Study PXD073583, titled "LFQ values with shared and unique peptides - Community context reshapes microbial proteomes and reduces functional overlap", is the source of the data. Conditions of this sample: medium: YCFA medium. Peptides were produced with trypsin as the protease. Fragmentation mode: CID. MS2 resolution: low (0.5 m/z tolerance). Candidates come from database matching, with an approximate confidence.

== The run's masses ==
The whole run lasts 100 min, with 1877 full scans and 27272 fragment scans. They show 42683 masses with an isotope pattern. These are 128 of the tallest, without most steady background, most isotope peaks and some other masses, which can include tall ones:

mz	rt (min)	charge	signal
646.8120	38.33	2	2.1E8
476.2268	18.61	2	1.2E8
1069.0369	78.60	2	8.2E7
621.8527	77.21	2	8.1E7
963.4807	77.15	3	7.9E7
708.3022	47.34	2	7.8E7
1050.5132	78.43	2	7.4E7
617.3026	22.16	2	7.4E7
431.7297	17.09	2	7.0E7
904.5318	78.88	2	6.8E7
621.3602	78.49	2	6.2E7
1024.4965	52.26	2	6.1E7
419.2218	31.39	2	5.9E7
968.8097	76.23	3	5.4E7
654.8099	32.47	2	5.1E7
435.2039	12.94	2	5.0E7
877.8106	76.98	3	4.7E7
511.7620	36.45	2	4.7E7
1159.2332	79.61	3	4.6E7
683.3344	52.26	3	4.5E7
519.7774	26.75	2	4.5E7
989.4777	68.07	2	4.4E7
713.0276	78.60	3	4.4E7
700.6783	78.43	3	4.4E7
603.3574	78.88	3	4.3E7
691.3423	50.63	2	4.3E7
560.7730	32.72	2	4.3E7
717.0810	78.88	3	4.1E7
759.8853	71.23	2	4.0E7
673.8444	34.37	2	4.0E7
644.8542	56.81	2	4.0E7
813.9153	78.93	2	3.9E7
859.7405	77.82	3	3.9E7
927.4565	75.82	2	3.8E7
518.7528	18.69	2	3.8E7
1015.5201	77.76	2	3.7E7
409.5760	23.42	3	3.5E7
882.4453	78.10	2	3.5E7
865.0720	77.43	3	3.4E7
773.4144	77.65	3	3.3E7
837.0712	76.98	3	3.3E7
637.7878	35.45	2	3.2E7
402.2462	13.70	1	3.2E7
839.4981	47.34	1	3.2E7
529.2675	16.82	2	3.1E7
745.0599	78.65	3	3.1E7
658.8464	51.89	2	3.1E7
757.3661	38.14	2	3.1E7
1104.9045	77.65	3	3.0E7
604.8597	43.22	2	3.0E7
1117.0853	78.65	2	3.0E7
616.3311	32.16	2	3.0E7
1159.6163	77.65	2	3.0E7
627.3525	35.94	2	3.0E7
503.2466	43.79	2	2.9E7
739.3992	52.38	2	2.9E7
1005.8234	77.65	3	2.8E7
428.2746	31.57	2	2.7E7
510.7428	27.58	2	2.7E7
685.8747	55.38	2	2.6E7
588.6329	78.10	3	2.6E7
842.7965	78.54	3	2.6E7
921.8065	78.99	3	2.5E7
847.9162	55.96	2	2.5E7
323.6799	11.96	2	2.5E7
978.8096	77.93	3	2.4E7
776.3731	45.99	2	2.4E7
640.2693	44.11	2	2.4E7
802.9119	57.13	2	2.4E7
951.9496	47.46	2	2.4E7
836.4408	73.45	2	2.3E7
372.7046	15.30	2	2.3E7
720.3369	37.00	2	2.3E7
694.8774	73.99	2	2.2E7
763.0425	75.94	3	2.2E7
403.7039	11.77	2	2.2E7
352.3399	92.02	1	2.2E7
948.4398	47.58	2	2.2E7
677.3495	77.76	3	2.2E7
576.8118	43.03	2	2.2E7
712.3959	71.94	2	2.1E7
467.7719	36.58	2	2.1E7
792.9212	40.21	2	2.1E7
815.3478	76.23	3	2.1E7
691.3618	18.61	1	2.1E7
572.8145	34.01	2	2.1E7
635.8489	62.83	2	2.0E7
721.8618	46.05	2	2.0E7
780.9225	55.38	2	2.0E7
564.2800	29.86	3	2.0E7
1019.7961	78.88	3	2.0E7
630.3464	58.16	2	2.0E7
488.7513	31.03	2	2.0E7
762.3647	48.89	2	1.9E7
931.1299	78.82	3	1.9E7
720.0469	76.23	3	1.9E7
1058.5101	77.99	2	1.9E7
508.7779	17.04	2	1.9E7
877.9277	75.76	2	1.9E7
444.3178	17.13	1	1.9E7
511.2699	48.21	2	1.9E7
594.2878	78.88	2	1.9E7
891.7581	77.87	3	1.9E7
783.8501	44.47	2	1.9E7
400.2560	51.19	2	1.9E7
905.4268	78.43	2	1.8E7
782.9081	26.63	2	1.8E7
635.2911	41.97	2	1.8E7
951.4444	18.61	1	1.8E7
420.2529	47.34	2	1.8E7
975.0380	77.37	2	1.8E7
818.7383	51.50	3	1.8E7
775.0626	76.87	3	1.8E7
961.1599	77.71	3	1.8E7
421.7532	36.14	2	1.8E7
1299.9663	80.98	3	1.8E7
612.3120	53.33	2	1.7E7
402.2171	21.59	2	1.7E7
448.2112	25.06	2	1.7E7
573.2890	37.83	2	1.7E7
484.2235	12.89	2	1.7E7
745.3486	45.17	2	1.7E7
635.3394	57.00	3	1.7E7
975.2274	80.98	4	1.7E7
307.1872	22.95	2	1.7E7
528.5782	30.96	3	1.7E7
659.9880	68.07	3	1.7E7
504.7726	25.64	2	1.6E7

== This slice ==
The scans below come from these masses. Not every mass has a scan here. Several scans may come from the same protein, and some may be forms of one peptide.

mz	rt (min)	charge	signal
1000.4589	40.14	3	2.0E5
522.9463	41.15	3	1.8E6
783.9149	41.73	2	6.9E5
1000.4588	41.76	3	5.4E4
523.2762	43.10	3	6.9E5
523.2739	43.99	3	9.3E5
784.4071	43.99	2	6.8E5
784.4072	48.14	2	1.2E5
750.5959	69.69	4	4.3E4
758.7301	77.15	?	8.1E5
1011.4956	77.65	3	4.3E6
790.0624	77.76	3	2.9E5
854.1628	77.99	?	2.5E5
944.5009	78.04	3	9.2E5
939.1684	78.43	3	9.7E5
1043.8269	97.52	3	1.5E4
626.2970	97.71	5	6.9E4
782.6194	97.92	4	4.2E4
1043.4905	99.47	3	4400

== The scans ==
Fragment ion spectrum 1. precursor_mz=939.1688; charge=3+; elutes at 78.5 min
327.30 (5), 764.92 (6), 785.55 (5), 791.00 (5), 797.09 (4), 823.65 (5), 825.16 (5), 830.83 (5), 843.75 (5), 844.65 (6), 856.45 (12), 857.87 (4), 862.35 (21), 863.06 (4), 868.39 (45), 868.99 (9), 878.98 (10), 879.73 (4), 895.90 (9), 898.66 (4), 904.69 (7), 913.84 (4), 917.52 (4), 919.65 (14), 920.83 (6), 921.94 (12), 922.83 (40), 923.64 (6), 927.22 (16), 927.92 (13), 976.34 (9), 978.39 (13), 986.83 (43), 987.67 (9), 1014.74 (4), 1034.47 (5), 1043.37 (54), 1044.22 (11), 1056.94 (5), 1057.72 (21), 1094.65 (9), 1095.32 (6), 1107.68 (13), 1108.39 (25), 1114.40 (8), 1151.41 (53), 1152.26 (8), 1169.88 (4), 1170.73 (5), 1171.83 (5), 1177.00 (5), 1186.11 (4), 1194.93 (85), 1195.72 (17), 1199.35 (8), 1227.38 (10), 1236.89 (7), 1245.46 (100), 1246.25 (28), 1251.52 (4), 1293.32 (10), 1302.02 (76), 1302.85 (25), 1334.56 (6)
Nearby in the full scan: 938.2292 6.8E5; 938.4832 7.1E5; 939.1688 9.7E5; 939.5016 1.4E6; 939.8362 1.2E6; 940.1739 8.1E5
Peptide candidates:
- NVLTSSEIQSADIIILAVDKNVEMGR (90%)
Annotated peaks: 843.75 is y15^2, 878.98 is y16^2, 922.83 is y17^2, 986.83 is y18^2, 1043.37 is y19^2, 1107.68 is y20^2, 1151.41 is y21^2, 1194.93 is y22^2, 1302.02 is y24^2, 868.39 is y24^3, 327.30 is b3, 1227.38 is b23^2, 1245.46 is y23^2 or b12

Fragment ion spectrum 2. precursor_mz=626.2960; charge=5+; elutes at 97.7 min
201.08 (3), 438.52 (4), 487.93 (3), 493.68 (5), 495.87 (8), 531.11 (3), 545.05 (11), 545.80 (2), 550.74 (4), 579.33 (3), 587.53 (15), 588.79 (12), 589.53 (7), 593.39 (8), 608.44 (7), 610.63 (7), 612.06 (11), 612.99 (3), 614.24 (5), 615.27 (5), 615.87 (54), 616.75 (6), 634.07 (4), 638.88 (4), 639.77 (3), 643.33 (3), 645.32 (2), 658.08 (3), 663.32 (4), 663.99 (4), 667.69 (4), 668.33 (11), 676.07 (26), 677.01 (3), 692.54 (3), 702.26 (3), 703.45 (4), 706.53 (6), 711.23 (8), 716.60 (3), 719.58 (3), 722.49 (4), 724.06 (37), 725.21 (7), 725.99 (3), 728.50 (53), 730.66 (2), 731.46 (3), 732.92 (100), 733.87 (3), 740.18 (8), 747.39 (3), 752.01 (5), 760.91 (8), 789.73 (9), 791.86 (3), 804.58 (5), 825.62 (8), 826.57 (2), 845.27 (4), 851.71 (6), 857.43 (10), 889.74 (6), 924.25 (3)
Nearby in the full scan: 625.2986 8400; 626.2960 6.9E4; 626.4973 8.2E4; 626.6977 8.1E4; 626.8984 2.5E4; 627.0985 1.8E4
Peptide candidates:
- AESGDVPVYHHTGAVEQSSSVDGDETLGRK (99%)
Annotated peaks: 703.45 is y6, 588.79 is y11^2, 740.18 is y14^2, 804.58 is y15^2, 201.08 is b2, 760.91 is b15^2, 825.62 is b16^2, 676.07 is b13^2 or y13^2, 857.43 is y8-H2O or y24^3

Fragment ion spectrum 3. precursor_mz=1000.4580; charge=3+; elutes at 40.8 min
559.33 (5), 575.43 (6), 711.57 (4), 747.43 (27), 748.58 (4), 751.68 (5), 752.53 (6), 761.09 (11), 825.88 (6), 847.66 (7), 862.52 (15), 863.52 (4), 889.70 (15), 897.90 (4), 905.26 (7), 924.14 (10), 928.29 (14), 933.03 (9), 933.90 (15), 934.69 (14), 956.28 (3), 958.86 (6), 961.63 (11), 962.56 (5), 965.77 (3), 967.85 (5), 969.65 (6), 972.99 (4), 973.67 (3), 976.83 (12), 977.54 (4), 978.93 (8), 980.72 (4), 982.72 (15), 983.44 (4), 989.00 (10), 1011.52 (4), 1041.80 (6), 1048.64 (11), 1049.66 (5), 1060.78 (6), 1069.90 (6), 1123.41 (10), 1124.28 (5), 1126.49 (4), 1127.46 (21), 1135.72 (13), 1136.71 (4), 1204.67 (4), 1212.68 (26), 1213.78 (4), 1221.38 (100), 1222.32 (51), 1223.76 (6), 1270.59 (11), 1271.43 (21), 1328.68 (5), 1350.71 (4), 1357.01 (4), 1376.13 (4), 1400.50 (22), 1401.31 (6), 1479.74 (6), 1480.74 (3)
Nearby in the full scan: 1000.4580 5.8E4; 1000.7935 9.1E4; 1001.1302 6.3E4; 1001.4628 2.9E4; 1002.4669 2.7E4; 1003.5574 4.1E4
Peptide candidates:
- AESGDVPVYHHTGAVEQSSSVDGDETLGR (99%)
Annotated peaks: 575.43 is y5, 747.43 is y7, 862.52 is y8, 961.63 is y9, 1048.64 is y10, 1135.72 is y11, 1479.74 is y14, 972.99 is y19^2, 1041.80 is y20^2, 1123.41 is y21^2, 1221.38 is y23^2, 1270.59 is y24^2, 1357.01 is y26^2, 1400.50 is y27^2, 933.90 is y27^3, 559.33 is b6, 711.57 is b14^2, 761.09 is b15^2, 889.70 is b17^2, 933.03 is b18^2, 976.83 is b19^2, 1069.90 is b21^2, 1127.46 is b22^2, 924.14 is b18-H2O^2, 748.58 is y7 13C, 863.52 is y8 13C, 962.56 is y9 13C, 1049.66 is y10 13C, 1136.71 is y11 13C, 1480.74 is y14 13C

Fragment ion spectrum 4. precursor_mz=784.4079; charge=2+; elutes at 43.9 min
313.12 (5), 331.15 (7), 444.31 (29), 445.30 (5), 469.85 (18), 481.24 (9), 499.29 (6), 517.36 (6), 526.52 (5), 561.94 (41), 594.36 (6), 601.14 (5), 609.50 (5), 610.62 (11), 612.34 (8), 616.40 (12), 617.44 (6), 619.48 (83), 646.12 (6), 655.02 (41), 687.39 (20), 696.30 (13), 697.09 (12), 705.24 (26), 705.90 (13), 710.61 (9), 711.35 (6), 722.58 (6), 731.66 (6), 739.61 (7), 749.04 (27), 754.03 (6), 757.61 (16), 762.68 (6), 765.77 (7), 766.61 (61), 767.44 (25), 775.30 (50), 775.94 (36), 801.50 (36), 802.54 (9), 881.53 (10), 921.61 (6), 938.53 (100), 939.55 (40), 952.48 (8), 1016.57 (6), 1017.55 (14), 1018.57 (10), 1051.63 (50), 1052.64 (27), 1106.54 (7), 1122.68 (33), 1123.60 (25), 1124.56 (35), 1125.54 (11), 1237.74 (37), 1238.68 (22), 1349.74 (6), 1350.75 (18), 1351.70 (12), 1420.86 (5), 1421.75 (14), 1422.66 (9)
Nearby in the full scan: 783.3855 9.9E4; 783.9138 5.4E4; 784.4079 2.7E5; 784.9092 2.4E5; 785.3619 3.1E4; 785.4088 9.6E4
Peptide candidates:
- ASTAN(deam)AIHNAGDLLAK (95%)
Annotated peaks: 444.31 is y4, 616.40 is y6, 687.39 is y7, 801.50 is y8, 938.53 is y9, 469.85 is y9^2, 1051.63 is y10, 526.52 is y10^2, 1122.68 is y11, 561.94 is y11^2, 1237.74 is y12, 655.02 is y13^2, 749.04 is y15^2, 517.36 is b6, 767.44 is b8, 881.53 is b9, 952.48 is b10, 1124.56 is b12, 1350.75 is b14, 1421.75 is b15, 921.61 is y9-NH3, 313.12 is b4-H2O, 499.29 is b6-H2O, 612.34 is b7-H2O, 1106.54 is b12-H2O, 619.48 is y12^2 or b13^2, 775.30 is p-H2O^2, 445.30 is y4 13C, 617.44 is y6 13C, 802.54 is y8 13C, 939.55 is y9 13C, 1052.64 is y10 13C, 1123.60 is y11 13C, 1125.54 is b12 13C, 1238.68 is y12 13C, 1351.70 is b14 13C, 1422.66 is b15 13C

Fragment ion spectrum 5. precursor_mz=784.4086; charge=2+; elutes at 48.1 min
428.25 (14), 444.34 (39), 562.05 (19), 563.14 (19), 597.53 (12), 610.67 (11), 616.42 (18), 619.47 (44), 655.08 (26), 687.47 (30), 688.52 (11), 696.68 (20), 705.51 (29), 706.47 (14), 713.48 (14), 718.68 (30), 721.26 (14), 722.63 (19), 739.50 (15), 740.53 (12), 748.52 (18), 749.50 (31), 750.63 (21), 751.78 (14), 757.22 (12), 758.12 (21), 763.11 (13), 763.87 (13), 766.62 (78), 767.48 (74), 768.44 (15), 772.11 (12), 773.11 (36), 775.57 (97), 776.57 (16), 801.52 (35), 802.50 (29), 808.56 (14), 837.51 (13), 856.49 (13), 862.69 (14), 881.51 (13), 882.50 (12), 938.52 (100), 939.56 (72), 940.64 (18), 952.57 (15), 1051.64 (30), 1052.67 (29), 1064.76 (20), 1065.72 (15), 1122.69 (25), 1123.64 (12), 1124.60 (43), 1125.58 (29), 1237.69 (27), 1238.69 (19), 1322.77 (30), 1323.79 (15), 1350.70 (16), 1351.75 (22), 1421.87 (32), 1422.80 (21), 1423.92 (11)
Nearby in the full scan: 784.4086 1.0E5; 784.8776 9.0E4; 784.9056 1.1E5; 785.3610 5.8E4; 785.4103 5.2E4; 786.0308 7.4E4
The same precursor as scan 4, but 4 min later. Recurring here: scan 4's y6, y7, y8, y9, y10, y11, y11^2 and y13^2.
Peptide candidates:
- ASTAN(deam)AIHNAGDLLAK (85%)
- ASTANAIHN(deam)AGDLLAK (5%)
Too few site-determining ions to place the modification firmly.
Annotated peaks (first sequence): 444.34 is y4, 616.42 is y6, 687.47 is y7, 801.52 is y8, 938.52 is y9, 1051.64 is y10, 1122.69 is y11, 562.05 is y11^2, 655.08 is y13^2, 705.51 is y14^2, 881.51 is b9, 952.57 is b10, 1124.60 is b12, 1350.70 is b14, 1421.87 is b15, 428.25 is b5-H2O, 1322.77 is a14, 619.47 is y12^2 or b13^2, 1237.69 is y12 or b13, 775.57 is p-H2O^2, 688.52 is y7 13C, 939.56 is y9 13C, 1123.64 is y11 13C, 1125.58 is b12 13C, 1422.80 is b15 13C

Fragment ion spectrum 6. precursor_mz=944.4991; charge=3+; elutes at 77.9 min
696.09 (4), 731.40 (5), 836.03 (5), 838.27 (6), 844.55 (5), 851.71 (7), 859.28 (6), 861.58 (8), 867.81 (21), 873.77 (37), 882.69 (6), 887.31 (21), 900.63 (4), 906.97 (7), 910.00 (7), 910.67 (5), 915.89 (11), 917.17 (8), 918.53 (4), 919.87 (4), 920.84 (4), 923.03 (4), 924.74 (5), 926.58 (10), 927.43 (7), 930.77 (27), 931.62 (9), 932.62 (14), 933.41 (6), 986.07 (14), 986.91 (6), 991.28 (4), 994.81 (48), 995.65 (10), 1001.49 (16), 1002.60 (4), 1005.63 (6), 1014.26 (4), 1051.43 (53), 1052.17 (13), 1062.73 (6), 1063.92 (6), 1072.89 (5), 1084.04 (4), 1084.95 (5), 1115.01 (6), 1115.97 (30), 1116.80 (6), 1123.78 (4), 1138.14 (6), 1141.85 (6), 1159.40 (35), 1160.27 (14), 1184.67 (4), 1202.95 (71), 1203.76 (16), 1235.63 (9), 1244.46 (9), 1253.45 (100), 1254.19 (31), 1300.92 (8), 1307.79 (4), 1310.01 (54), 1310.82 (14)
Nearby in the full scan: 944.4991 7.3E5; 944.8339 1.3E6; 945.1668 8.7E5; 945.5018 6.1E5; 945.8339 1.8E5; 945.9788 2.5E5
Against scan 1, the neutral mass is about 15.99 Da heavier. Shifted by that mass, divided by the ion's charge: that scan's y16^2 to 887.31, y17^2 to 930.77, y18^2 to 994.81, y19^2 to 1051.43, y20^2 to 1115.97.
Peptide candidates:
- NVLTSSEIQSADIIILAVDKNVEM(ox)GR (90%)
Annotated peaks: 887.31 is y16^2, 930.77 is y17^2, 994.81 is y18^2, 1051.43 is y19^2, 1115.97 is y20^2, 1159.40 is y21^2, 1202.95 is y22^2, 1253.45 is y23^2, 1310.01 is y24^2, 873.77 is y24^3, 731.40 is b7, 844.55 is b8, 1300.92 is b24^2 or y24-H2O^2

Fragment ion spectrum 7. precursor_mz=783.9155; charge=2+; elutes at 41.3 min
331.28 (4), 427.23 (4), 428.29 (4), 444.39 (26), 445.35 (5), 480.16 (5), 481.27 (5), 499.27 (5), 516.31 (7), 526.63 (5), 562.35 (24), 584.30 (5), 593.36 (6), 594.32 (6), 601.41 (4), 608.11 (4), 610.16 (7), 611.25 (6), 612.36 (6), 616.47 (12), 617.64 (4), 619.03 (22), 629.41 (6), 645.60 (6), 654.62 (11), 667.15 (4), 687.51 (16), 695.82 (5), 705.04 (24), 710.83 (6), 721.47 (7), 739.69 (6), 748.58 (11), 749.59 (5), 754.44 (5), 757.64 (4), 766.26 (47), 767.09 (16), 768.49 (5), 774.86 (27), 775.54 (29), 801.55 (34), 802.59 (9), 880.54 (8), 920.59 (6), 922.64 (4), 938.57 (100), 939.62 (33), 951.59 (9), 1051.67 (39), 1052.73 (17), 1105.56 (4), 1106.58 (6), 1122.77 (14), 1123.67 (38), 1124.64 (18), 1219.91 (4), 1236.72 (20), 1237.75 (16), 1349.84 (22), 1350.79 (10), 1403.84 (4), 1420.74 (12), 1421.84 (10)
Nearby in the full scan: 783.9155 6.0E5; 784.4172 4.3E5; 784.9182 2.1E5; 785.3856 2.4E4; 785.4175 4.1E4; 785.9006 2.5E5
Compared with scan 4, this peptide measures about 0.98 Da lighter. Shared peaks include that scan's y6, y7, y8, y9, y10, y10^2, y11 and y13^2.
Peptide candidates:
- ASTANAIHNAGDLLAK (99%)
Annotated peaks: 444.39 is y4, 616.47 is y6, 687.51 is y7, 801.55 is y8, 938.57 is y9, 1051.67 is y10, 526.63 is y10^2, 1122.77 is y11, 654.62 is y13^2, 705.04 is y14^2, 445.35 is b5, 516.31 is b6, 629.41 is b7, 880.54 is b9, 951.59 is b10, 1123.67 is b12, 1349.84 is b14, 1420.74 is b15, 920.59 is y9-H2O, 427.23 is b5-H2O, 428.29 is b5-NH3, 499.27 is b6-NH3, 612.36 is b7-NH3, 1105.56 is b12-H2O, 1106.58 is b12-NH3, 1403.84 is b15-NH3, 601.41 is a7, 619.03 is y12^2 or b13^2, 748.58 is y15^2 or b8-H2O, 1236.72 is y12 or b13, 774.86 is p-H2O^2, 617.64 is y6 13C, 802.59 is y8 13C, 939.62 is y9 13C, 1052.73 is y10 13C, 1124.64 is b12 13C, 1350.79 is b14 13C, 1421.84 is b15 13C

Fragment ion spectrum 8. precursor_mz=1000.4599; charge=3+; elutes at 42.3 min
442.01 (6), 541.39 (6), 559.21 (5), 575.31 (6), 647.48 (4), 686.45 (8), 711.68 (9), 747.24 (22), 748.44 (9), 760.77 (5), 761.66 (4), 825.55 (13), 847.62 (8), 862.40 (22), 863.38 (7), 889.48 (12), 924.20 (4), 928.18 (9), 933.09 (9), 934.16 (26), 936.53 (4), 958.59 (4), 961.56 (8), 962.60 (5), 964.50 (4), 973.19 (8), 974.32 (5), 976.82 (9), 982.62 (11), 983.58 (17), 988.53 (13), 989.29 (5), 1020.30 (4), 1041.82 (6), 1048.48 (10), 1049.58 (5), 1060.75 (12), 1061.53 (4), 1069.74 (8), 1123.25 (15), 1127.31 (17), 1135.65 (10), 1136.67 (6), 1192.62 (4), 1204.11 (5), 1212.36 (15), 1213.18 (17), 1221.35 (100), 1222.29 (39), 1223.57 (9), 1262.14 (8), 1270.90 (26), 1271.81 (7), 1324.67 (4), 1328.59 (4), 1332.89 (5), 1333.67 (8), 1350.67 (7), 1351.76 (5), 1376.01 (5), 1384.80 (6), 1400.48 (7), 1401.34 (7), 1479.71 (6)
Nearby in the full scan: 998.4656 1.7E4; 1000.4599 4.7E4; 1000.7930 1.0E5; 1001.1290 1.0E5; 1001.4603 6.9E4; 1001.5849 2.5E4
Same precursor as scan 3, but 2 min later. Recurring here: scan 3's y10, y11, y14, y19^2, y21^2, y23^2, y24^2 and y27^3.
Peptide candidates:
- AESGDVPVYHHTGAVEQSSSVDGDETLGR (99%)
Annotated peaks: 575.31 is y5, 747.24 is y7, 862.40 is y8, 961.56 is y9, 1048.48 is y10, 1135.65 is y11, 1479.71 is y14, 973.19 is y19^2, 1123.25 is y21^2, 1221.35 is y23^2, 1270.90 is y24^2, 934.16 is y27^3, 559.21 is b6, 1192.62 is b11, 647.48 is b12^2, 711.68 is b14^2, 760.77 is b15^2, 889.48 is b17^2, 933.09 is b18^2, 1069.74 is b21^2, 1127.31 is b22^2, 1213.18 is b24^2, 1384.80 is b27^2, 1060.75 is b21-H2O^2, 825.55 is y16^2 or b16^2, 976.82 is b19^2 or y28^3, 748.44 is y7 13C, 863.38 is y8 13C, 962.60 is y9 13C, 1049.58 is y10 13C, 1136.67 is y11 13C

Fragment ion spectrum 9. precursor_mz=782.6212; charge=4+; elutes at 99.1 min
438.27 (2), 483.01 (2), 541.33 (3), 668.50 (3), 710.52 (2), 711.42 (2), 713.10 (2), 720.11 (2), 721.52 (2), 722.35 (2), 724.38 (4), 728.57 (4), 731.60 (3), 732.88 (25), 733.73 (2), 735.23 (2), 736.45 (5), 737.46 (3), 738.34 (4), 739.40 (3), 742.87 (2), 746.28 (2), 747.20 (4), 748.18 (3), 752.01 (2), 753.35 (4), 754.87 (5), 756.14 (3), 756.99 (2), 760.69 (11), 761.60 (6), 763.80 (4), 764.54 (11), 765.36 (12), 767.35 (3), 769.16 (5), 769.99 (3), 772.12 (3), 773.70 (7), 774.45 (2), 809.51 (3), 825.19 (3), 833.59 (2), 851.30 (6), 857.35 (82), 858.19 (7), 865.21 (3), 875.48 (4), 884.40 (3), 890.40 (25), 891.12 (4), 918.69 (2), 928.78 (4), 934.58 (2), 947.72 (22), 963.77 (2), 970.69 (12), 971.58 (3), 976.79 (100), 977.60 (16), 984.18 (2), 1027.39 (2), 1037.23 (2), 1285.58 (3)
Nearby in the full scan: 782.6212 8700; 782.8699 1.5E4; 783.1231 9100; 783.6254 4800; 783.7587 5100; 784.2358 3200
Peptide candidates:
- AESGDVPVYHHTGAVEQSSSVDGDETLGRK (90%)
Annotated peaks: 875.48 is y8, 857.35 is y24^3, 947.72 is y27^3, 760.69 is b15^2, 970.69 is y28-H2O^3, 890.40 is y25^3 or a9, 976.79 is b19^2 or y28^3

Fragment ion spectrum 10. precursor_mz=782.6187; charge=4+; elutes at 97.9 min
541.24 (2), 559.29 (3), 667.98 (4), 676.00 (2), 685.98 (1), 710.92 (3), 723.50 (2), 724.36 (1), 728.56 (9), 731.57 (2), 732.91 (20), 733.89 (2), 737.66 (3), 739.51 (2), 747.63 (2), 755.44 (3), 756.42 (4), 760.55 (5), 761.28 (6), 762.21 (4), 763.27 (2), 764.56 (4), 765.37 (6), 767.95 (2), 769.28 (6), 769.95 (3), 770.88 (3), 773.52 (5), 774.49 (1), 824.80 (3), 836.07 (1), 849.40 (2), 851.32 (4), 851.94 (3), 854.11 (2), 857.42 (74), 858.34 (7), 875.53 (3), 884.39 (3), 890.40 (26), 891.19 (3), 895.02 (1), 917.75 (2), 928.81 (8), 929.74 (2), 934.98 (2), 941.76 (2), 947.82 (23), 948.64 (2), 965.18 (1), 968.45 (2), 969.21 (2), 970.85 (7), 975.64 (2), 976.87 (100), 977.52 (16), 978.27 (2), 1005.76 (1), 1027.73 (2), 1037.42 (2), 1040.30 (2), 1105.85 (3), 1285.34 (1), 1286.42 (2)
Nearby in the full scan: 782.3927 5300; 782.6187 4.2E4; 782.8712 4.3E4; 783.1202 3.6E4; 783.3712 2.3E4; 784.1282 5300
Same precursor as scan 9. Shared peaks include scan 9's y8, y24^3 and y27^3.
Peptide candidates:
- AESGDVPVYHHTGAVEQSSSVDGDETLGRK (99%)
Annotated peaks: 875.53 is y8, 854.11 is y16^2, 857.42 is y24^3, 947.82 is y27^3, 559.29 is b6, 755.44 is b8, 541.24 is b6-H2O, 890.40 is y25^3 or a9, 976.87 is b19^2 or y28^3

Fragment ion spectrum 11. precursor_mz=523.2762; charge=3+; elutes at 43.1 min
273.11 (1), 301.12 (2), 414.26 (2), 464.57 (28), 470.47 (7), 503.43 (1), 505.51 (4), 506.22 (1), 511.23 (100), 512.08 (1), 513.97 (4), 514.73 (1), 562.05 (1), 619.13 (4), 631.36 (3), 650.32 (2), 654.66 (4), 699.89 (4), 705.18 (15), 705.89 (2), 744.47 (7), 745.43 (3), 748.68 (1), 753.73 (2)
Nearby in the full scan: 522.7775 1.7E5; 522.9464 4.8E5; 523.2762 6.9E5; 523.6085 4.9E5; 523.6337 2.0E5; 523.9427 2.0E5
Peptide candidates:
- ASTANAIHN(deam)AGDLLAK (60%)
- ASTAN(deam)AIHNAGDLLAK (15%)
- something unlisted (25%)
Too few site-determining ions to place the modification firmly.
Annotated peaks (first sequence): 470.47 is y9^2, 705.18 is y14^2, 505.51 is b11^2, 464.57 is y14-H2O^3

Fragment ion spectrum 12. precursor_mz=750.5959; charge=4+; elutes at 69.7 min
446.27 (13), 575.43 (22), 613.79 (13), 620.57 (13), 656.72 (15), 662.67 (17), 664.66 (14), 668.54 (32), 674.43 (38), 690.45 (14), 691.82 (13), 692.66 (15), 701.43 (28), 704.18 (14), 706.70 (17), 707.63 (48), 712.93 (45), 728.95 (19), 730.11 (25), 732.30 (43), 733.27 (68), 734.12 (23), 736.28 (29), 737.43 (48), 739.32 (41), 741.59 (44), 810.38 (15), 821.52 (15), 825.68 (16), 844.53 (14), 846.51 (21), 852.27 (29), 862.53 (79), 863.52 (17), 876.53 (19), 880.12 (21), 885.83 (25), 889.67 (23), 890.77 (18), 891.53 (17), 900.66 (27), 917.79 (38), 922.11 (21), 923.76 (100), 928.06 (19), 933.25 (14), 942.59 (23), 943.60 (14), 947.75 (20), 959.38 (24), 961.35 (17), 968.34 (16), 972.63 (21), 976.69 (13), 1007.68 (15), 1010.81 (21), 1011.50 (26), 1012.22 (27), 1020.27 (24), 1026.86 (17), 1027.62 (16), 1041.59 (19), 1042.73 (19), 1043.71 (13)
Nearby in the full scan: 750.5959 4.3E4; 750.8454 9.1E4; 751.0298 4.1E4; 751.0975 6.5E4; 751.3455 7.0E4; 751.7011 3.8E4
Same neutral mass as scan 3, at another charge, but 29 min later. The peaks in common include that scan's b17^2, b18^2, b19^2, y5, y8, y9 and y20^2.
Peptide candidates:
- AESGDVPVYHHTGAVEQSSSVDGDETLGR (99%)
Annotated peaks: 446.27 is y4, 575.43 is y5, 690.45 is y6, 862.53 is y8, 961.35 is y9, 1041.59 is y20^2, 889.67 is b17^2, 933.25 is b18^2, 976.69 is b19^2, 1020.27 is b20^2, 923.76 is b27^3, 737.43 is b8-H2O, 825.68 is y16^2 or b16^2, 863.52 is y8 13C

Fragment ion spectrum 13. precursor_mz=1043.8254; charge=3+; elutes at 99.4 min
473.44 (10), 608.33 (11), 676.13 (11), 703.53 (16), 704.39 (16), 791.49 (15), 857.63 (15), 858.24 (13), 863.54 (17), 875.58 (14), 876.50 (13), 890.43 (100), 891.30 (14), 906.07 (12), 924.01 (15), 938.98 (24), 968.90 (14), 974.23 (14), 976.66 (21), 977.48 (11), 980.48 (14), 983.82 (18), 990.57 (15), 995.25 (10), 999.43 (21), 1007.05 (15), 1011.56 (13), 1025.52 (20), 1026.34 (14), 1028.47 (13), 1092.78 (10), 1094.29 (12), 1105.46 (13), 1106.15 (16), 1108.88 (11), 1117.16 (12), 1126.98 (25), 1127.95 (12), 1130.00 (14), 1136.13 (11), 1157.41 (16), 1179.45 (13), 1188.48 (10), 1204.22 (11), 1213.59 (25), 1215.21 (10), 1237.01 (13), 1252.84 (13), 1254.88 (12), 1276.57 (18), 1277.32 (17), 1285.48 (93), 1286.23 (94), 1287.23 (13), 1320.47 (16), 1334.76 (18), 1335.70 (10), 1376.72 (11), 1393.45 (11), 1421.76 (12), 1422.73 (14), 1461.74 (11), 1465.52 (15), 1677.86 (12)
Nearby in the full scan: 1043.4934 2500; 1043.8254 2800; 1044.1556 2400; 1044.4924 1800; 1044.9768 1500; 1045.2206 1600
Peptide candidates:
- AESGDVPVYHHTGAVEQSSSVDGDETLGRK as its M+2 isotope (85%)
- something unlisted (15%)
Annotated peaks: 473.44 is y4, 703.53 is y6, 875.58 is y8, 990.57 is y9, 968.90 is y19^2, 1105.46 is y21^2, 1237.01 is y23^2, 1285.48 is y24^2, 1334.76 is y25^2, 890.43 is y25^3, 1421.76 is b14, 1126.98 is b22^2, 1461.74 is y14-NH3, 1204.22 is b24-H2O^2, 676.13 is b13^2 or y13^2, 976.66 is b19^2 or y28^3

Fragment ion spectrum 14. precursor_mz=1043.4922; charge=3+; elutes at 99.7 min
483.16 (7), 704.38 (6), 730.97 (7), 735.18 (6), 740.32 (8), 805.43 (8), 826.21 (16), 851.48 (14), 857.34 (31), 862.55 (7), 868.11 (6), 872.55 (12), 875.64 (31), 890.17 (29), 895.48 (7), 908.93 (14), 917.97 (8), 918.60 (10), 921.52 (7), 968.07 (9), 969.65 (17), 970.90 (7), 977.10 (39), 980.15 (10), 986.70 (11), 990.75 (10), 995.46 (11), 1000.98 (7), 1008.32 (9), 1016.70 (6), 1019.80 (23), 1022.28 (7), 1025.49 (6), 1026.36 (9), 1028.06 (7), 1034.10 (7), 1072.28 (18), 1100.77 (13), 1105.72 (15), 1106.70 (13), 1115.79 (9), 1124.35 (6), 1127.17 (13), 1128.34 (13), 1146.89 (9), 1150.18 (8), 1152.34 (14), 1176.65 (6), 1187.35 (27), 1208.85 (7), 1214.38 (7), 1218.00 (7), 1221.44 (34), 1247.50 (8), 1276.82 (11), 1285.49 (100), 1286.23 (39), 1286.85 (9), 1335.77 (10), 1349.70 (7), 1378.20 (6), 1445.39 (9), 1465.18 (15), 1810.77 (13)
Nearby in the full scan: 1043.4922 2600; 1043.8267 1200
Peptide candidates:
- AESGDVPVYHHTGAVEQSSSVDGDETLGRK as its M+1 isotope (90%)
Annotated peaks: 875.64 is y8, 1176.65 is y11, 917.97 is y18^2, 1105.72 is y21^2, 1187.35 is y22^2, 1285.49 is y24^2, 857.34 is y24^3, 1127.17 is b22^2, 908.93 is y18-H2O^2, 1028.06 is y20-H2O^2, 1019.80 is y29^3 or b20^2

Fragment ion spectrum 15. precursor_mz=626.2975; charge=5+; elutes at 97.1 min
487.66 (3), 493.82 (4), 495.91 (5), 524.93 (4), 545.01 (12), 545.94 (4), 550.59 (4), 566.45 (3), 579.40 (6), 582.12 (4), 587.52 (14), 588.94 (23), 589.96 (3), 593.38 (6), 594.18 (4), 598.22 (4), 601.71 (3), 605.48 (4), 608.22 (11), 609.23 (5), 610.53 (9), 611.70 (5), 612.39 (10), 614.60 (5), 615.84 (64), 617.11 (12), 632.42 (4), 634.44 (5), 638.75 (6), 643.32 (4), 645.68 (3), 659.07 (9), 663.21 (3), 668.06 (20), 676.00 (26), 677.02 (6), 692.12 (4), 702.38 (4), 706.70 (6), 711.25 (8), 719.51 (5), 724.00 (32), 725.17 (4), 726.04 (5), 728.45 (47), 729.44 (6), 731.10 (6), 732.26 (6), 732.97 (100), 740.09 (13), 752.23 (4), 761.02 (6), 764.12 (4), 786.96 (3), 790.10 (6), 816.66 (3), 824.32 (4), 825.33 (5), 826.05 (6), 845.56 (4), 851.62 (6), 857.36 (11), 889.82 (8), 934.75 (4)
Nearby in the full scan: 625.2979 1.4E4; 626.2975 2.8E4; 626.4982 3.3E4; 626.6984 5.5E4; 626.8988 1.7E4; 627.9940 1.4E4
Peptide candidates:
- AESGDVPVYHHTGAVEQSSSVDGDETLGRK (99%)
Annotated peaks: 588.94 is y11^2, 740.09 is y14^2, 612.39 is y18^3, 711.25 is b14^2, 676.00 is b13^2 or y13^2, 857.36 is y24^3 or y8-H2O

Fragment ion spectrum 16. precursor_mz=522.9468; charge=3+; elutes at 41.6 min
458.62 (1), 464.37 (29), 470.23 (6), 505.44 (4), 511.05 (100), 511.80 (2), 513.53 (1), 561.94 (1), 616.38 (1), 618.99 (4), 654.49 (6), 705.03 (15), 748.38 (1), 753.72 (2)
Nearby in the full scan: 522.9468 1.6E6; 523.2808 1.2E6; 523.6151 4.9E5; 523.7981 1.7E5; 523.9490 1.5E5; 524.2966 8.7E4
Peptide candidates:
- ASTANAIHNAGDLLAK (90%)
Annotated peaks: 654.49 is y13^2, 705.03 is y14^2, 464.37 is y14-H2O^3

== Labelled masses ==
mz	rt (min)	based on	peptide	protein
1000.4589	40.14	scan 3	AESGDVPVYHHTGAVEQSSSVDGDETLGR	PTS system, fructose-specific IIC component (A0A1M5TQ28)
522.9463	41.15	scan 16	ASTANAIHNAGDLLAK	PTS system, fructose-specific IIC component (A0A1M5TQ28)
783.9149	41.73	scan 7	ASTANAIHNAGDLLAK	PTS system, fructose-specific IIC component (A0A1M5TQ28)
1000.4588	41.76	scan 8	AESGDVPVYHHTGAVEQSSSVDGDETLGR	PTS system, fructose-specific IIC component (A0A1M5TQ28)
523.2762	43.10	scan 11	ASTANAIHN(deam)AGDLLAK (uncertain)	PTS system, fructose-specific IIC component (A0A1M5TQ28), if the peptide is right
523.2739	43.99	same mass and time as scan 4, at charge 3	ASTAN(deam)AIHNAGDLLAK	PTS system, fructose-specific IIC component (A0A1M5TQ28)
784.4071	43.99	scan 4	ASTAN(deam)AIHNAGDLLAK	PTS system, fructose-specific IIC component (A0A1M5TQ28)
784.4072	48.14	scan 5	ASTAN(deam)AIHNAGDLLAK (site uncertain)	PTS system, fructose-specific IIC component (A0A1M5TQ28)
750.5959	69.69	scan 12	AESGDVPVYHHTGAVEQSSSVDGDETLGR	PTS system, fructose-specific IIC component (A0A1M5TQ28)
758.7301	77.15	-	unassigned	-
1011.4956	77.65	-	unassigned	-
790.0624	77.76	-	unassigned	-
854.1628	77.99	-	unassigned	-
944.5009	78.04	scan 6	NVLTSSEIQSADIIILAVDKNVEM(ox)GR	PTS system, fructose-specific IIC component (A0A1M5TQ28)
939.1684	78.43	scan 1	NVLTSSEIQSADIIILAVDKNVEMGR	PTS system, fructose-specific IIC component (A0A1M5TQ28)
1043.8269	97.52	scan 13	AESGDVPVYHHTGAVEQSSSVDGDETLGRK as its M+2 isotope	PTS system, fructose-specific IIC component (A0A1M5TQ28)
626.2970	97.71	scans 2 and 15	AESGDVPVYHHTGAVEQSSSVDGDETLGRK	PTS system, fructose-specific IIC component (A0A1M5TQ28)
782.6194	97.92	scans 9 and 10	AESGDVPVYHHTGAVEQSSSVDGDETLGRK	PTS system, fructose-specific IIC component (A0A1M5TQ28)
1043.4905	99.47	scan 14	AESGDVPVYHHTGAVEQSSSVDGDETLGRK as its M+1 isotope	PTS system, fructose-specific IIC component (A0A1M5TQ28)

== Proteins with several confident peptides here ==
- Scans 1, 2, 3, 4, 5, 6, 7, 8, 9, 10, 12, 13, 14, 15 and 16: 4 peptides of PTS system, fructose-specific IIC component (SAMN02745229_00588, A0A1M5TQ28, Butyrivibrio fibrisolvens). These scans cover residues 214-239 and 248-293 of its 689 residues. Scan 11 may belong here too.